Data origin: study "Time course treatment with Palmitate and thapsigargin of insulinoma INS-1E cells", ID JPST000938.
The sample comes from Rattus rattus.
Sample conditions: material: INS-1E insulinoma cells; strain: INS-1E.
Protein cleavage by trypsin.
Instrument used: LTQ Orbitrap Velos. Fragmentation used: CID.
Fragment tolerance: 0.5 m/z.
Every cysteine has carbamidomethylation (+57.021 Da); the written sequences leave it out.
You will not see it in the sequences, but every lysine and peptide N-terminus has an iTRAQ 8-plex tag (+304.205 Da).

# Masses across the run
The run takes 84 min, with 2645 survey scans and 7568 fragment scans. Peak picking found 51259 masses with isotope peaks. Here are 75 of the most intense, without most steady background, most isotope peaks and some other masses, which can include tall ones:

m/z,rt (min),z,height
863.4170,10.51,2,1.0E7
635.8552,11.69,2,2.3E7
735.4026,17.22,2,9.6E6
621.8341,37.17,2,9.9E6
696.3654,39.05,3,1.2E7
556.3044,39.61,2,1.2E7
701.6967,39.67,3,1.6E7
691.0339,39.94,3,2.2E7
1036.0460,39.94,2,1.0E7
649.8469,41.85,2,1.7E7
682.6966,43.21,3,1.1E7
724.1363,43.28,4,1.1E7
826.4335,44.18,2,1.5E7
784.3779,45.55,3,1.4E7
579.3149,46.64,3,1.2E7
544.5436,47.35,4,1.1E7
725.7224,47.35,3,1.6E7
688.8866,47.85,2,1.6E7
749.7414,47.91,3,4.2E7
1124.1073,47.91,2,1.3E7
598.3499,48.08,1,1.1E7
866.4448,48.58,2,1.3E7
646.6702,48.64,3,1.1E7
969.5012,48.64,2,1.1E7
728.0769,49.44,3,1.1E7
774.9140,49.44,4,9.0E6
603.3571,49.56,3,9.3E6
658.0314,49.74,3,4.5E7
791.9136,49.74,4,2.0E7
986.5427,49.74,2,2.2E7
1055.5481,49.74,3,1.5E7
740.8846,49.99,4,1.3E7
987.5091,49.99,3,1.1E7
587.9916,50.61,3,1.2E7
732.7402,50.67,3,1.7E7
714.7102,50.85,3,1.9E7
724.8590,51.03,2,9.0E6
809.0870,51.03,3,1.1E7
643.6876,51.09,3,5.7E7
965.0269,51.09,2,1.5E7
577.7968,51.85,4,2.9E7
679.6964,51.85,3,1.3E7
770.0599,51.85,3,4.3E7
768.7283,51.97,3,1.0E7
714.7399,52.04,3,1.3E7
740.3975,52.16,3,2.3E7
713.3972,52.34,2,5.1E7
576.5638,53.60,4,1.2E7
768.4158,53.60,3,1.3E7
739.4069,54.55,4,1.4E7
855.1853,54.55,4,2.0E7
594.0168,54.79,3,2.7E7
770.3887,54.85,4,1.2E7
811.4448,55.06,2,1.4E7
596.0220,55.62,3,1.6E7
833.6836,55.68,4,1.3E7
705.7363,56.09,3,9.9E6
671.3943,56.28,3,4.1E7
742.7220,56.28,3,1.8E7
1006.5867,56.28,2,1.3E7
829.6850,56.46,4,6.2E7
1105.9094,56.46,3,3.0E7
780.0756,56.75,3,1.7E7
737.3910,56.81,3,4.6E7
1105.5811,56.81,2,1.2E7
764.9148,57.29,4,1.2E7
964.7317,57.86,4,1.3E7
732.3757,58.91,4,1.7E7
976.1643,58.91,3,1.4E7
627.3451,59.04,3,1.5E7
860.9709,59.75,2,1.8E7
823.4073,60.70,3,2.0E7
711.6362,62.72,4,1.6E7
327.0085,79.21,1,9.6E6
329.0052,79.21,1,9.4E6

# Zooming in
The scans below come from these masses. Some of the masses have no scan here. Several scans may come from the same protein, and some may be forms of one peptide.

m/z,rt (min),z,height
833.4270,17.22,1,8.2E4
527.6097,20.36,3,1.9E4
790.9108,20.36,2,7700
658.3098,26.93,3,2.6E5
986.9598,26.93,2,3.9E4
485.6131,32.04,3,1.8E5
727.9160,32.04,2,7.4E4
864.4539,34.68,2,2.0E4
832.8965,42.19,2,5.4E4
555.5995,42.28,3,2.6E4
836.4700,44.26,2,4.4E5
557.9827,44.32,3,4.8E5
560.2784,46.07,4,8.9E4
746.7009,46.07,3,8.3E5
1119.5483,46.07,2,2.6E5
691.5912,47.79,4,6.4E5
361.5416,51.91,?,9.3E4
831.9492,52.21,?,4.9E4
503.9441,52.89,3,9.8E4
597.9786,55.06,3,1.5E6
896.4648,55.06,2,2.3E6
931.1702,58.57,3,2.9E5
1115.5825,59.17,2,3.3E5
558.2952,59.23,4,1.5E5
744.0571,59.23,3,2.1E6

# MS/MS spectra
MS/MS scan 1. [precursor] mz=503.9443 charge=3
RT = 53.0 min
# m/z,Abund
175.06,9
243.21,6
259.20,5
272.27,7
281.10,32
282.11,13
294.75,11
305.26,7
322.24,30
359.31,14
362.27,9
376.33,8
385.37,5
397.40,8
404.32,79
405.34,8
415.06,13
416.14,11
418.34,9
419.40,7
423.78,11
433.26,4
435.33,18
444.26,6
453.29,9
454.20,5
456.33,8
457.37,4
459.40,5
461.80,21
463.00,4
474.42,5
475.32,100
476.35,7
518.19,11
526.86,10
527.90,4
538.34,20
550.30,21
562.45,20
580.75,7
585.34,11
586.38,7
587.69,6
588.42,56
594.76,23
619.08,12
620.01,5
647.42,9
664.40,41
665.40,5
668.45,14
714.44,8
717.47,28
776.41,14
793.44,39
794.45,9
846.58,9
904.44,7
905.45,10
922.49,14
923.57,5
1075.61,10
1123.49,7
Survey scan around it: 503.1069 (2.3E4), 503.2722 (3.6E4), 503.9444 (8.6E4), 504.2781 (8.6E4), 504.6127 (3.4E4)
Likeliest peptide: GLLEENDIFR
Match probability: 99%
Labelled peaks:
175.06,y1
294.75,b3^2+
305.26,y2-17
322.24,y2
362.27,b1
397.40,y6^2+
418.34,y3-17
423.78,b5^2+
435.33,y3
461.80,y7^2+
475.32,b2
476.35,b2 iso1
518.19,y8^2+
538.34,b7^2+
550.30,y4
588.42,b3
594.76,b8^2+
664.40,y5
665.40,y5 iso1
668.45,b9^2+
717.47,b4
776.41,y6-17
793.44,y6
794.45,y6 iso1
846.58,b5
904.44,y7-18
905.45,y7-17
922.49,y7
923.57,y7 iso1
1075.61,b7

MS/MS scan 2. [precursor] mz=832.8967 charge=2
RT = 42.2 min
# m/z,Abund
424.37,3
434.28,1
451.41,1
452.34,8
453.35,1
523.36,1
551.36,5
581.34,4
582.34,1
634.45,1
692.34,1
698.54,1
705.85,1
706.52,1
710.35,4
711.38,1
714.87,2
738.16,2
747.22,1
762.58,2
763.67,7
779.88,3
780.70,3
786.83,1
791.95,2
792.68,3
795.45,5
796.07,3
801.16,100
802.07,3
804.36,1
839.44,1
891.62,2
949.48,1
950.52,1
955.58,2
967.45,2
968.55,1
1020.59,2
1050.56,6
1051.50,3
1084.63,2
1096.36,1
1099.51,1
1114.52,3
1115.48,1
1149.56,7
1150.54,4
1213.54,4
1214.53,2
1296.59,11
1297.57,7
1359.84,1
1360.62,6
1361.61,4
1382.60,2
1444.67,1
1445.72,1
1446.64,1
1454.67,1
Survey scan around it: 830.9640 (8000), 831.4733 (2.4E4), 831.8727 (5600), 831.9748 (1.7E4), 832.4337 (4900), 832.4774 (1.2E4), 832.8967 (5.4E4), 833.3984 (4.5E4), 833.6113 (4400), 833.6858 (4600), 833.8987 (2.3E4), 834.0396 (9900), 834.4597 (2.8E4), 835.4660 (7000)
Likeliest peptide: FVM(ox)QEEFSRDG
Match probability: 99%
Labelled peaks:
424.37,a1
434.28,y4
452.34,b1
453.35,b1 iso1
551.36,b2
581.34,y5
582.34,y5 iso1
710.35,y6
711.38,y6 iso1
795.45,b10^2+
955.58,b5
967.45,y8
968.55,y8 iso1
1084.63,b6
1114.52,y9
1115.48,y9 iso1

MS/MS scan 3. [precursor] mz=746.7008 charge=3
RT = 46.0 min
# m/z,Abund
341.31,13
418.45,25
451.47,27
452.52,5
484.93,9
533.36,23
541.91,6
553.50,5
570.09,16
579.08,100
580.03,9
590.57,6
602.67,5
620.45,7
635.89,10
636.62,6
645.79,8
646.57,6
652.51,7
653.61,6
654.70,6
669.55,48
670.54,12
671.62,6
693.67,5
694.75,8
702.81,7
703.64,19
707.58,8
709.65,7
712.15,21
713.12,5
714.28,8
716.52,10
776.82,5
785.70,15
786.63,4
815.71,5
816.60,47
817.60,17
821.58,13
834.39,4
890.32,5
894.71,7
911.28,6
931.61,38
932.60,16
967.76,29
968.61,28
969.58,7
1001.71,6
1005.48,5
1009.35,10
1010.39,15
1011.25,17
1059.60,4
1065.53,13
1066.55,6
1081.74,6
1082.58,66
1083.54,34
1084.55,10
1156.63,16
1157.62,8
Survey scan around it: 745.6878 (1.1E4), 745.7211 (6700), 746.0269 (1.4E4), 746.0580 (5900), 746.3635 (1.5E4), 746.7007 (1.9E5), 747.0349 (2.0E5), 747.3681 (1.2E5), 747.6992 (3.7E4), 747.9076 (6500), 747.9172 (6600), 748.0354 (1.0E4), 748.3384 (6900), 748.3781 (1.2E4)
Likeliest peptide: IDSSNM(ox)NPQDFW(diox)K
Match probability: 90%
Labelled peaks:
418.45,b1
451.47,y1
452.52,y1 iso1
484.93,b6^2+
541.91,b7^2+
570.09,y6-18^2+
579.08,y6^2+
590.57,b8^2+
620.45,b3
635.89,y7^2+
652.51,y2-17
669.55,y2
670.54,y2 iso1
707.58,b4
709.65,y8^2+
712.15,b10^2+
785.70,b11^2+
816.60,y3
817.60,y3 iso1
821.58,b5
894.71,b12^2+
911.28,y12^2+
931.61,y4
932.60,y4 iso1
1059.60,y5
1082.58,b7
1083.54,b7 iso1
1156.63,y6
1157.62,y6 iso1

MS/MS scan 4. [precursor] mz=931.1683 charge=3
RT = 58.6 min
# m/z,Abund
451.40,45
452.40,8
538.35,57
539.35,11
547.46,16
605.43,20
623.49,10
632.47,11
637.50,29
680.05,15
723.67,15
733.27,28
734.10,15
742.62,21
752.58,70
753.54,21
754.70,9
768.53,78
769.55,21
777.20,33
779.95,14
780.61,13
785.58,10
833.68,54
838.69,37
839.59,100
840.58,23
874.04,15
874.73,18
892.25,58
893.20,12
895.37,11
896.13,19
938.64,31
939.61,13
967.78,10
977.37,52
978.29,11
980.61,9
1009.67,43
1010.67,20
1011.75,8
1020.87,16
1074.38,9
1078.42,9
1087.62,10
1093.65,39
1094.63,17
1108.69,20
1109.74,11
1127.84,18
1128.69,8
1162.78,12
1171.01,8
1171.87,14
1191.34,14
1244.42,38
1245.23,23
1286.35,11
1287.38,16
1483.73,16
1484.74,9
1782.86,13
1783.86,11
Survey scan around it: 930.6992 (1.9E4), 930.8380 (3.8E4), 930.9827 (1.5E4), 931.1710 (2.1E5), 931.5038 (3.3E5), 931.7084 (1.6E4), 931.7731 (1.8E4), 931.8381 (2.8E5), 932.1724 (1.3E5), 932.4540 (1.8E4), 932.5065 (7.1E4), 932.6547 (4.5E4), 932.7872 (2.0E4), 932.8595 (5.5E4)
Likeliest peptide: no peptide assigned

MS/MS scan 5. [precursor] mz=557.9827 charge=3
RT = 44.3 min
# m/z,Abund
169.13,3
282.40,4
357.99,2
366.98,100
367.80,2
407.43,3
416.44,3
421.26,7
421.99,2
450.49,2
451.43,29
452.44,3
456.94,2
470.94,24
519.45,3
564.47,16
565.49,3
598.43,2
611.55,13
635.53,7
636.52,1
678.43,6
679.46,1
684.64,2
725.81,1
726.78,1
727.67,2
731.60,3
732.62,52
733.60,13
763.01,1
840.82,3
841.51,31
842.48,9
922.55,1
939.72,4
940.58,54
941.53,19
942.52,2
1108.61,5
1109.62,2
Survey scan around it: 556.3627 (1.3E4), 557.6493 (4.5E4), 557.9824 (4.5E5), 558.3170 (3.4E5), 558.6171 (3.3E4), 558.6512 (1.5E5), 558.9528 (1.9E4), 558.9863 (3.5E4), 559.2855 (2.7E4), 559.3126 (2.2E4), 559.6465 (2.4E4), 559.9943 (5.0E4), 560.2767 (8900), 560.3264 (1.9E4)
Likeliest peptide: EEDYVPALK
Match probability: 99%
Labelled peaks:
366.98,y4^2+
407.43,y5-18^2+
416.44,y5^2+
421.26,b4^2+
451.43,y1
452.44,y1 iso1
470.94,b5^2+
519.45,b6^2+
564.47,y2
565.49,y2 iso1
611.55,b8^2+
635.53,y3
636.52,y3 iso1
678.43,b3
679.46,b3 iso1
732.62,y4
733.60,y4 iso1
841.51,b4
842.48,b4 iso1
940.58,b5
941.53,b5 iso1
1108.61,b7

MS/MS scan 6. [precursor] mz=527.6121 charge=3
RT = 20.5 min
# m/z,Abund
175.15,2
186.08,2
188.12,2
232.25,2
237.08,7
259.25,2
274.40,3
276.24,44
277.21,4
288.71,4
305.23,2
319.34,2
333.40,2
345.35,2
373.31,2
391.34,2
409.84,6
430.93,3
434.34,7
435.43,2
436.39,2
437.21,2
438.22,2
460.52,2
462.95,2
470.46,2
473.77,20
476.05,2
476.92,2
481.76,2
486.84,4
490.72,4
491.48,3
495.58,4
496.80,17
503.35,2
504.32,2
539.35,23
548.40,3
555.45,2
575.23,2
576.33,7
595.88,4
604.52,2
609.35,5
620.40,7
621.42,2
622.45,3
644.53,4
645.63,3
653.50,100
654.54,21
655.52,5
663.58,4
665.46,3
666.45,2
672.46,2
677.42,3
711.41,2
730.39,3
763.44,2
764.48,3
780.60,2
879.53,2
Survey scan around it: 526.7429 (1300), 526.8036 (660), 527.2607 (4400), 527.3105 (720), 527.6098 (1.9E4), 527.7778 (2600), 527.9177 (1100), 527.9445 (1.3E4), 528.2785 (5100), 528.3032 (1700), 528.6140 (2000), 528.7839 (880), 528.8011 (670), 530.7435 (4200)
Likeliest peptide: RDLEGSDIDTR
Match probability: 99%
Labelled peaks:
276.24,y2
503.35,y9^2+
539.35,b7^2+
548.40,a2
576.33,b2
595.88,b8^2+
653.50,b9^2+
763.44,y7

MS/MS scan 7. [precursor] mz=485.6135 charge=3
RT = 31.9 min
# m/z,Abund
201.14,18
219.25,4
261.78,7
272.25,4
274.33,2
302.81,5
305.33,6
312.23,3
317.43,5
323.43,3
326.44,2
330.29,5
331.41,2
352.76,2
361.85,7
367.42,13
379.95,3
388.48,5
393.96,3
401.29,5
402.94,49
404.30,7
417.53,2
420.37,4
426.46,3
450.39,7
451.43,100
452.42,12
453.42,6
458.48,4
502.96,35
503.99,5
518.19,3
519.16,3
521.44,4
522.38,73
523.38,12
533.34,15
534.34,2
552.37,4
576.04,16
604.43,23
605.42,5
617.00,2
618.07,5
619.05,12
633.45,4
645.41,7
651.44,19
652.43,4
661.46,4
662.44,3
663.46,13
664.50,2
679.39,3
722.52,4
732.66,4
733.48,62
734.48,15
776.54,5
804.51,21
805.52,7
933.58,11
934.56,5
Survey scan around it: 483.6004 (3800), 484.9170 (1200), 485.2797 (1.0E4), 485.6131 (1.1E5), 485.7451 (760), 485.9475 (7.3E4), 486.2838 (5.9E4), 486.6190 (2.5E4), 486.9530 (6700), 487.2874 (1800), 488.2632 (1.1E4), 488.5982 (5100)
Likeliest peptide: DLAEAEAK
Match probability: 98%
Labelled peaks:
361.85,y4^2+
367.42,b4^2+
402.94,b5^2+
420.37,b1
426.46,y5^2+
451.43,y1
452.42,y1 iso1
502.96,b7^2+
522.38,y2
523.38,y2 iso1
533.34,b2
534.34,b2 iso1
604.43,b3
605.42,b3 iso1
633.45,y3-18
651.44,y3
652.43,y3 iso1
722.52,y4
733.48,b4
734.48,b4 iso1
804.51,b5
805.52,b5 iso1
933.58,b6
934.56,b6 iso1

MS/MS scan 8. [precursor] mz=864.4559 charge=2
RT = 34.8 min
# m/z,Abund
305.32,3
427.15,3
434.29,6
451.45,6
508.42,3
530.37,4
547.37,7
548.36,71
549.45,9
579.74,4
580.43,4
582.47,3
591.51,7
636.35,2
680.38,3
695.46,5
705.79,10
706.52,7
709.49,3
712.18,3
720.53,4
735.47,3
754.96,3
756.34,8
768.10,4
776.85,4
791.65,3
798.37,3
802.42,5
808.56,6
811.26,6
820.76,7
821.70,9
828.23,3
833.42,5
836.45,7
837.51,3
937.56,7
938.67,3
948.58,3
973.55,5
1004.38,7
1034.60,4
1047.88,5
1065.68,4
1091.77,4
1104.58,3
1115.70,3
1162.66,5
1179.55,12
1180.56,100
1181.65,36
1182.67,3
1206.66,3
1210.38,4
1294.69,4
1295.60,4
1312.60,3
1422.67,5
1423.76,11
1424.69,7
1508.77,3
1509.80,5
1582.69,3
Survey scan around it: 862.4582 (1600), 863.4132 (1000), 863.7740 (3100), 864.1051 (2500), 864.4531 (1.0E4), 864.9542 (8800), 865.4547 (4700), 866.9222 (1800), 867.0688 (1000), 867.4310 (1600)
Likeliest peptide: EGW(diox)VEQDPK
Match probability: 90%
Labelled peaks:
451.45,y1
530.37,y2-18
548.36,y2
549.45,y2 iso1
709.49,b3
791.65,y4
808.56,b4
937.56,b5
938.67,b5 iso1
1065.68,b6
1162.66,b7-18
1180.56,b7
1181.65,b7 iso1
1294.69,y8
1295.60,y8 iso1

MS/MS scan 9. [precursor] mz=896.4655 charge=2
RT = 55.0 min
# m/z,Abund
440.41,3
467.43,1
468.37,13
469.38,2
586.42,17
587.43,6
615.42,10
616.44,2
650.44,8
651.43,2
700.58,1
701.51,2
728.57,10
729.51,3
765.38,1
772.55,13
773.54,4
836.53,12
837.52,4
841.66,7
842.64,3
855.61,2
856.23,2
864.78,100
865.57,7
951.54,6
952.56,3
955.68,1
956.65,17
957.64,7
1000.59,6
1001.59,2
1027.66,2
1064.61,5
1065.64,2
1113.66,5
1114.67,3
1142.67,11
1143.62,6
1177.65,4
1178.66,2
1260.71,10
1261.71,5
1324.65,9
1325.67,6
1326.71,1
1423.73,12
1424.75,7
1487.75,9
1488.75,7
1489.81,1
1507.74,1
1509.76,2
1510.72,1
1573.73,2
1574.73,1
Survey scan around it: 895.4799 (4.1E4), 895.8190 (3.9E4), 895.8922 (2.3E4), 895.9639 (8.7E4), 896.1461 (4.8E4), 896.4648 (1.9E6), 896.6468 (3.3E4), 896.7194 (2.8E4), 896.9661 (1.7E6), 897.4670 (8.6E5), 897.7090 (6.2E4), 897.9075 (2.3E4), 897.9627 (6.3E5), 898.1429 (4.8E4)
Likeliest peptide: YFLLDADM(ox)QSLR
Match probability: 99%
Labelled peaks:
440.41,a1
468.37,b1
469.38,b1 iso1
615.42,b2
616.44,b2 iso1
650.44,y5
651.43,y5 iso1
700.58,a3
728.57,b3
729.51,b3 iso1
836.53,y7
837.52,y7 iso1
841.66,b4
842.64,b4 iso1
951.54,y8
952.56,y8 iso1
956.65,b5
957.64,b5 iso1
1027.66,b6
1064.61,y9
1065.64,y9 iso1
1142.67,b7
1143.62,b7 iso1
1177.65,y10
1178.66,y10 iso1
1324.65,y11
1325.67,y11 iso1
1487.75,b10-17
1488.75,b10-17 iso1

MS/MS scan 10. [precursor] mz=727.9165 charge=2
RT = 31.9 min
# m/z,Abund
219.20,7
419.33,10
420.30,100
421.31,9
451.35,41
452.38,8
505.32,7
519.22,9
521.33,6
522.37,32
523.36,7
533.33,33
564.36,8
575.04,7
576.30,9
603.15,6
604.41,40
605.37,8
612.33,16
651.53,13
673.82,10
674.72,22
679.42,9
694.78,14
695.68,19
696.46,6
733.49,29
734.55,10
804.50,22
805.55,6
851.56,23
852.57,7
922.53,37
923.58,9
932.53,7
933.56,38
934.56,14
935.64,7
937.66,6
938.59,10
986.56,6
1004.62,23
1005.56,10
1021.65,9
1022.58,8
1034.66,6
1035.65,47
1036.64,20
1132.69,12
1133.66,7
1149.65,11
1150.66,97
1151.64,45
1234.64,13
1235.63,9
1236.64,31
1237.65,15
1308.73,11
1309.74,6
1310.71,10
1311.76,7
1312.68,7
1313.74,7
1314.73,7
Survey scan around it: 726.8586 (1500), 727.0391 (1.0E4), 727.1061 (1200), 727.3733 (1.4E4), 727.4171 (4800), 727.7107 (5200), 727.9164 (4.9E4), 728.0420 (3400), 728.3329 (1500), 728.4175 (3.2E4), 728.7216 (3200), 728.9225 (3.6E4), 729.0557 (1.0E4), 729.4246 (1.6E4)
The same neutral mass as scan 7, in a different charge state and at about the same time. Recurring here: that scan's b2, b3, b4, b5, b6, y1, y2 and y3.
Likeliest peptide: DLAEAEAK
Match probability: 99%
Labelled peaks:
420.30,b1
421.31,b1 iso1
451.35,y1
452.38,y1 iso1
522.37,y2
523.36,y2 iso1
533.33,b2
576.30,a3
604.41,b3
605.37,b3 iso1
651.53,y3
733.49,b4
734.55,b4 iso1
804.50,b5
805.55,b5 iso1
851.56,y5
852.57,y5 iso1
922.53,y6
923.58,y6 iso1
933.56,b6
934.56,b6 iso1
986.56,b7-18
1004.62,b7
1005.56,b7 iso1
1035.65,y7
1036.64,y7 iso1

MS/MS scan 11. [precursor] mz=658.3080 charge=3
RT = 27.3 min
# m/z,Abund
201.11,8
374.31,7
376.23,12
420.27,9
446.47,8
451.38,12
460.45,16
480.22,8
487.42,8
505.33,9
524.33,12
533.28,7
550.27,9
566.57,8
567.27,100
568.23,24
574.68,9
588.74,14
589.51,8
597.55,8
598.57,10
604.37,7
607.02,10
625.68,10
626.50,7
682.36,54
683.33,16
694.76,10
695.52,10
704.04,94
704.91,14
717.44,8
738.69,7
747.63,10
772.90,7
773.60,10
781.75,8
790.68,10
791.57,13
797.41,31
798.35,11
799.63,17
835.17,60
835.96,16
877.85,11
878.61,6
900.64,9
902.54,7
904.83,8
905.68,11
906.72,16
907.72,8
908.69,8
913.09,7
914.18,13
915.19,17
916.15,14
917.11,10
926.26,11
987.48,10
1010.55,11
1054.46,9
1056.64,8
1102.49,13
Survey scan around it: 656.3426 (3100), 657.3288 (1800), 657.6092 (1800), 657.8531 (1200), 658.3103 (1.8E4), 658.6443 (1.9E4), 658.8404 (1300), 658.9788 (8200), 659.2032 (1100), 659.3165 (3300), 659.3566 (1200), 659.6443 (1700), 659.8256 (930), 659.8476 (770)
Likeliest peptide: SLREEQEDDSSW(diox)R
Match probability: 85%
Close rivals: something unlisted 15%
Labelled peaks:
376.23,y2-17
460.45,b5^2+
480.22,y3
487.42,b2-18
505.33,b2
524.33,b6^2+
550.27,y4-17
567.27,y4
568.23,y4 iso1
588.74,b7^2+
682.36,y5
683.33,y5 iso1
704.04,b9^2+
747.63,b10^2+
790.68,b4 or b11^2+
791.57,y12^2+
797.41,y6
798.35,y6 iso1
902.54,b5-17
926.26,y7
1054.46,y8

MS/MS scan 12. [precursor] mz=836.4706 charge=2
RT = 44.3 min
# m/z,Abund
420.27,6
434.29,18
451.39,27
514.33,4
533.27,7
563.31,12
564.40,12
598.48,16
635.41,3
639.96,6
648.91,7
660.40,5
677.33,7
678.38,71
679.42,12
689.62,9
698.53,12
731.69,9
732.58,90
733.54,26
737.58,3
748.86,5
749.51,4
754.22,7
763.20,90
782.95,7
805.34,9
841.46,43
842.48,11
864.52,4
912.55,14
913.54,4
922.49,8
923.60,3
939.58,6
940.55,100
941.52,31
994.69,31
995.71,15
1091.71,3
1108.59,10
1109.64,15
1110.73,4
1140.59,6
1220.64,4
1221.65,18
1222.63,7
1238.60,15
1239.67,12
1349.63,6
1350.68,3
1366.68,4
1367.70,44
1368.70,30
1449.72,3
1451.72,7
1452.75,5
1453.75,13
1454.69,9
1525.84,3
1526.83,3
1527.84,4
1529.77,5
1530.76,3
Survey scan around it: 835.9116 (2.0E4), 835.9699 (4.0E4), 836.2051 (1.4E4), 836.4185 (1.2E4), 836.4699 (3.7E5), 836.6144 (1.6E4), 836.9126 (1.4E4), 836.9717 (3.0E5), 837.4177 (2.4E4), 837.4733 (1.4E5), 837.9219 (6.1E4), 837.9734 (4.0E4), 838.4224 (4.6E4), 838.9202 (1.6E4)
Same neutral mass as scan 5, in a different charge state and at about the same time. Recurring here: that scan's b3, b4, b5, b7, y1, y2, y3 and y4.
Likeliest peptide: EEDYVPALK
Match probability: 99%
Labelled peaks:
434.29,b1
451.39,y1
563.31,b2
564.40,y2
635.41,y3
660.40,b3-18
678.38,b3
679.42,b3 iso1
732.58,y4
733.54,y4 iso1
841.46,b4
842.48,b4 iso1
912.55,a5
922.49,b5-18
923.60,b5-18 iso1
940.55,b5
941.52,b5 iso1
994.69,y6
995.71,y6 iso1
1091.71,y7-18
1108.59,b7
1109.64,y7
1110.73,y7 iso1
1220.64,y8-18
1221.65,b8
1222.63,b8 iso1
1238.60,y8
1239.67,y8 iso1

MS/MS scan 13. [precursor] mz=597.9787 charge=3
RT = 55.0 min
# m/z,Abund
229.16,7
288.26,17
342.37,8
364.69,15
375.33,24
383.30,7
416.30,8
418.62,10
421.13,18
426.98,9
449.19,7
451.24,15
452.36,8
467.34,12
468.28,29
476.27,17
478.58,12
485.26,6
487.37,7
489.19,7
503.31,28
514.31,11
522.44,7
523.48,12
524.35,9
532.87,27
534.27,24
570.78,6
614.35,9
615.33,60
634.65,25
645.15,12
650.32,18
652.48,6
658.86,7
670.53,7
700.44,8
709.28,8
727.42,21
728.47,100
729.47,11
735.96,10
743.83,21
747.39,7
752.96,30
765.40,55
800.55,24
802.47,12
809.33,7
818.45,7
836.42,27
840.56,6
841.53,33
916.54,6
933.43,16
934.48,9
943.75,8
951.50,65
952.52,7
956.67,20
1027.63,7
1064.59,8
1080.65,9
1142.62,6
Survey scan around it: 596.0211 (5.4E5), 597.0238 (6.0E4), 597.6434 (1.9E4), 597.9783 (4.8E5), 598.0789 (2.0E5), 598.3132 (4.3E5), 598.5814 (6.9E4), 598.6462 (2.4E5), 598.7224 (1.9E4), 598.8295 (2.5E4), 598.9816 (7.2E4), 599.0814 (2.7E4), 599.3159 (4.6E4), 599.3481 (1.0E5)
Same neutral mass as scan 9, in a different charge state and at about the same time. The peaks in common include scan 9's b4, b5, b6, b7, y5, y7, y8 and y9.
Likeliest peptide: YFLLDADM(ox)QSLR
Match probability: 99%
Labelled peaks:
288.26,y2
375.33,y3
383.30,y6^2+
418.62,y7^2+
467.34,y8-18^2+
468.28,b1
476.27,y8^2+
485.26,y4-18
503.31,y4
514.31,b6^2+
532.87,y9^2+
615.33,b2
650.32,y5
700.44,a3 or b9-18^2+
728.47,b3
729.47,b3 iso1
747.39,y6-18
752.96,b10^2+
765.40,y6
800.55,b11-18^2+
818.45,y7-18
836.42,y7
841.53,b4
933.43,y8-18
934.48,y8-18 iso1
951.50,y8
952.52,y8 iso1
956.67,b5
1027.63,b6
1064.59,y9
1142.62,b7

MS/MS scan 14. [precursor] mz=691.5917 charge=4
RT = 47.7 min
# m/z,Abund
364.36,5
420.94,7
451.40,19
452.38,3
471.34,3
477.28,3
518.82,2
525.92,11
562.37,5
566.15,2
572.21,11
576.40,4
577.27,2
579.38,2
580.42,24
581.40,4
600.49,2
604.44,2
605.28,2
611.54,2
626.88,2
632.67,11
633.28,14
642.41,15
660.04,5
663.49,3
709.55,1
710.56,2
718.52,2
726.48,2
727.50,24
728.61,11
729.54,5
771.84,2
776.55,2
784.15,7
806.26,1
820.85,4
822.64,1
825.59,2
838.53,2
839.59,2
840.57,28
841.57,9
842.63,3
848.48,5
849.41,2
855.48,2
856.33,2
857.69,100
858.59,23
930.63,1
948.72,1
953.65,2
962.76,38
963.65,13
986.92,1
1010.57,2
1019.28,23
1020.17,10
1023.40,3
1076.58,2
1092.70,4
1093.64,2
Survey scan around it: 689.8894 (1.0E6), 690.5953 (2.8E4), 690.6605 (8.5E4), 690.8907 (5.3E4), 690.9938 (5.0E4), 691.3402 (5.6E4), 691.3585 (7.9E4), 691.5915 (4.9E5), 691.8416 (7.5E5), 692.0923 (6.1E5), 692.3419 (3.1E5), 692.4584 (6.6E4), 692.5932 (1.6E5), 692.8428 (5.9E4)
Likeliest peptide: GDVDM(diox)SEVEHFMPILM(ox)EK
Match probability: 60%
Close rivals: GDVDMSEVEHFM(diox)PILM(ox)EK 25%; something unlisted 15%
Labelled peaks for the first candidate:
364.36,y3^2+
420.94,y4^2+
451.40,y1
452.38,y1 iso1
477.28,b2
525.92,y6^2+
562.37,y2-18
576.40,b3
577.27,b3 iso1
580.42,y2
581.40,y2 iso1
727.50,y3
728.61,y3 iso1
840.57,y4
841.57,y4 iso1
848.48,b12-18^2+
857.69,b12^2+
962.76,b14^2+
1019.28,b15^2+
1092.70,b16^2+

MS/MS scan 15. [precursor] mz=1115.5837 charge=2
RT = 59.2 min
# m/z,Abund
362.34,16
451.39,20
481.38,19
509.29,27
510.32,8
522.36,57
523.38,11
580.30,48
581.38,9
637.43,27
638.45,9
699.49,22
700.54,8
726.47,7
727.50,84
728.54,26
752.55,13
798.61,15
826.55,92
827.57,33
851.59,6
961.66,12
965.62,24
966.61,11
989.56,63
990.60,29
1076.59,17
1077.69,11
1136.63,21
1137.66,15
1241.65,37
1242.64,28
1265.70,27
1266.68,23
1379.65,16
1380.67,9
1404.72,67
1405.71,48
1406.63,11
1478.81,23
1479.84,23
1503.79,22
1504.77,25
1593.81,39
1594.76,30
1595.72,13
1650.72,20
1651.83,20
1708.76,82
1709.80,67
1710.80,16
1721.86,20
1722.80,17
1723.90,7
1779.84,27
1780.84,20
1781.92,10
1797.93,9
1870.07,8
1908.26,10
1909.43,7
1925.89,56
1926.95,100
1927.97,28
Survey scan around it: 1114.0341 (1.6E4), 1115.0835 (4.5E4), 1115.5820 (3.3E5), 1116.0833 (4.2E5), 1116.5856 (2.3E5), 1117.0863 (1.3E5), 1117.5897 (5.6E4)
Likeliest peptide: GFAFVYFENVDDAK
Match probability: 99%
Labelled peaks:
362.34,b1
451.39,y1
481.38,a2
509.29,b2
510.32,b2 iso1
522.36,y2
523.38,y2 iso1
580.30,b3
581.38,b3 iso1
637.43,y3
638.45,y3 iso1
699.49,a4
727.50,b4
728.54,b4 iso1
752.55,y4 or y10^2+
826.55,b5
827.57,b5 iso1
851.59,y5
961.66,a6
965.62,y6
966.61,y6 iso1
989.56,b6
990.60,b6 iso1
1076.59,y7-18
1077.69,y7-18 iso1
1136.63,b7
1137.66,b7 iso1
1241.65,y8
1242.64,y8 iso1
1265.70,b8
1266.68,b8 iso1
1379.65,b9
1380.67,b9 iso1
1404.72,y9
1405.71,y9 iso1
1478.81,b10
1479.84,b10 iso1
1503.79,y10
1504.77,y10 iso1
1593.81,b11
1594.76,b11 iso1
1650.72,y11
1651.83,y11 iso1
1708.76,b12
1709.80,b12 iso1
1721.86,y12
1722.80,y12 iso1
1779.84,b13
1780.84,b13 iso1

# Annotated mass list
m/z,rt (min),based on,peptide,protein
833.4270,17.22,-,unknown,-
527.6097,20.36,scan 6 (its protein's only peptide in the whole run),RDLEGSDIDTR,Cse1l (rests on one peptide)
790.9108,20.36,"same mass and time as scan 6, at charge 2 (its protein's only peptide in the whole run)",RDLEGSDIDTR,Cse1l (rests on one peptide)
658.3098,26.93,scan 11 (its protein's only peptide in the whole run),SLREEQEDDSSW(diox)R,Gigyf1 (rests on one peptide)
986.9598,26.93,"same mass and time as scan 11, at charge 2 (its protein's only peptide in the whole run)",SLREEQEDDSSW(diox)R,Gigyf1 (rests on one peptide)
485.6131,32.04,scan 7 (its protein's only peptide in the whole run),DLAEAEAK,Parp14 (rests on one peptide)
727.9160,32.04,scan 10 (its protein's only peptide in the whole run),DLAEAEAK,Parp14 (rests on one peptide)
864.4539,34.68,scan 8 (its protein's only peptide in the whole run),EGW(diox)VEQDPK,Gk (rests on one peptide)
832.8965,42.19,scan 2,FVM(ox)QEEFSRDG,Pdia3
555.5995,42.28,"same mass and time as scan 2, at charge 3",FVM(ox)QEEFSRDG,Pdia3
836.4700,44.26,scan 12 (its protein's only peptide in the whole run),EEDYVPALK,Skic3 (rests on one peptide)
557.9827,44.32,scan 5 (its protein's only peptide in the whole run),EEDYVPALK,Skic3 (rests on one peptide)
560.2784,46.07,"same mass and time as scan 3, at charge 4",IDSSNM(ox)NPQDFW(diox)K,Plcl2
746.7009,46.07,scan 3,IDSSNM(ox)NPQDFW(diox)K,Plcl2
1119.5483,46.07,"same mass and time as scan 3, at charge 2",IDSSNM(ox)NPQDFW(diox)K,Plcl2
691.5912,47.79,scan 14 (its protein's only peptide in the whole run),GDVDM(diox)SEVEHFMPILM(ox)EK (site uncertain),Ap1m1 (rests on one peptide)
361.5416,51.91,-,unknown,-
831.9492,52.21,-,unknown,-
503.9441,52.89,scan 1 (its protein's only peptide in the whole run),GLLEENDIFR,Fbxo11 (rests on one peptide)
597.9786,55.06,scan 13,YFLLDADM(ox)QSLR,Plcl2
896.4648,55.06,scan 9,YFLLDADM(ox)QSLR,Plcl2
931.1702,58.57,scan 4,unknown,-
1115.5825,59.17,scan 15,GFAFVYFENVDDAK,Tra2b
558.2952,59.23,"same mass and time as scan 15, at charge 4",GFAFVYFENVDDAK,Tra2b
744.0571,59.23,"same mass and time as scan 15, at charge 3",GFAFVYFENVDDAK,Tra2b

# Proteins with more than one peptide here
- Scans 3, 9 and 13: 2 peptides of Phosphoinositide phospholipase C (Plcl2, F1M324, Rattus norvegicus). These scans cover residues 163-174 and 683-695 of its 1128 residues.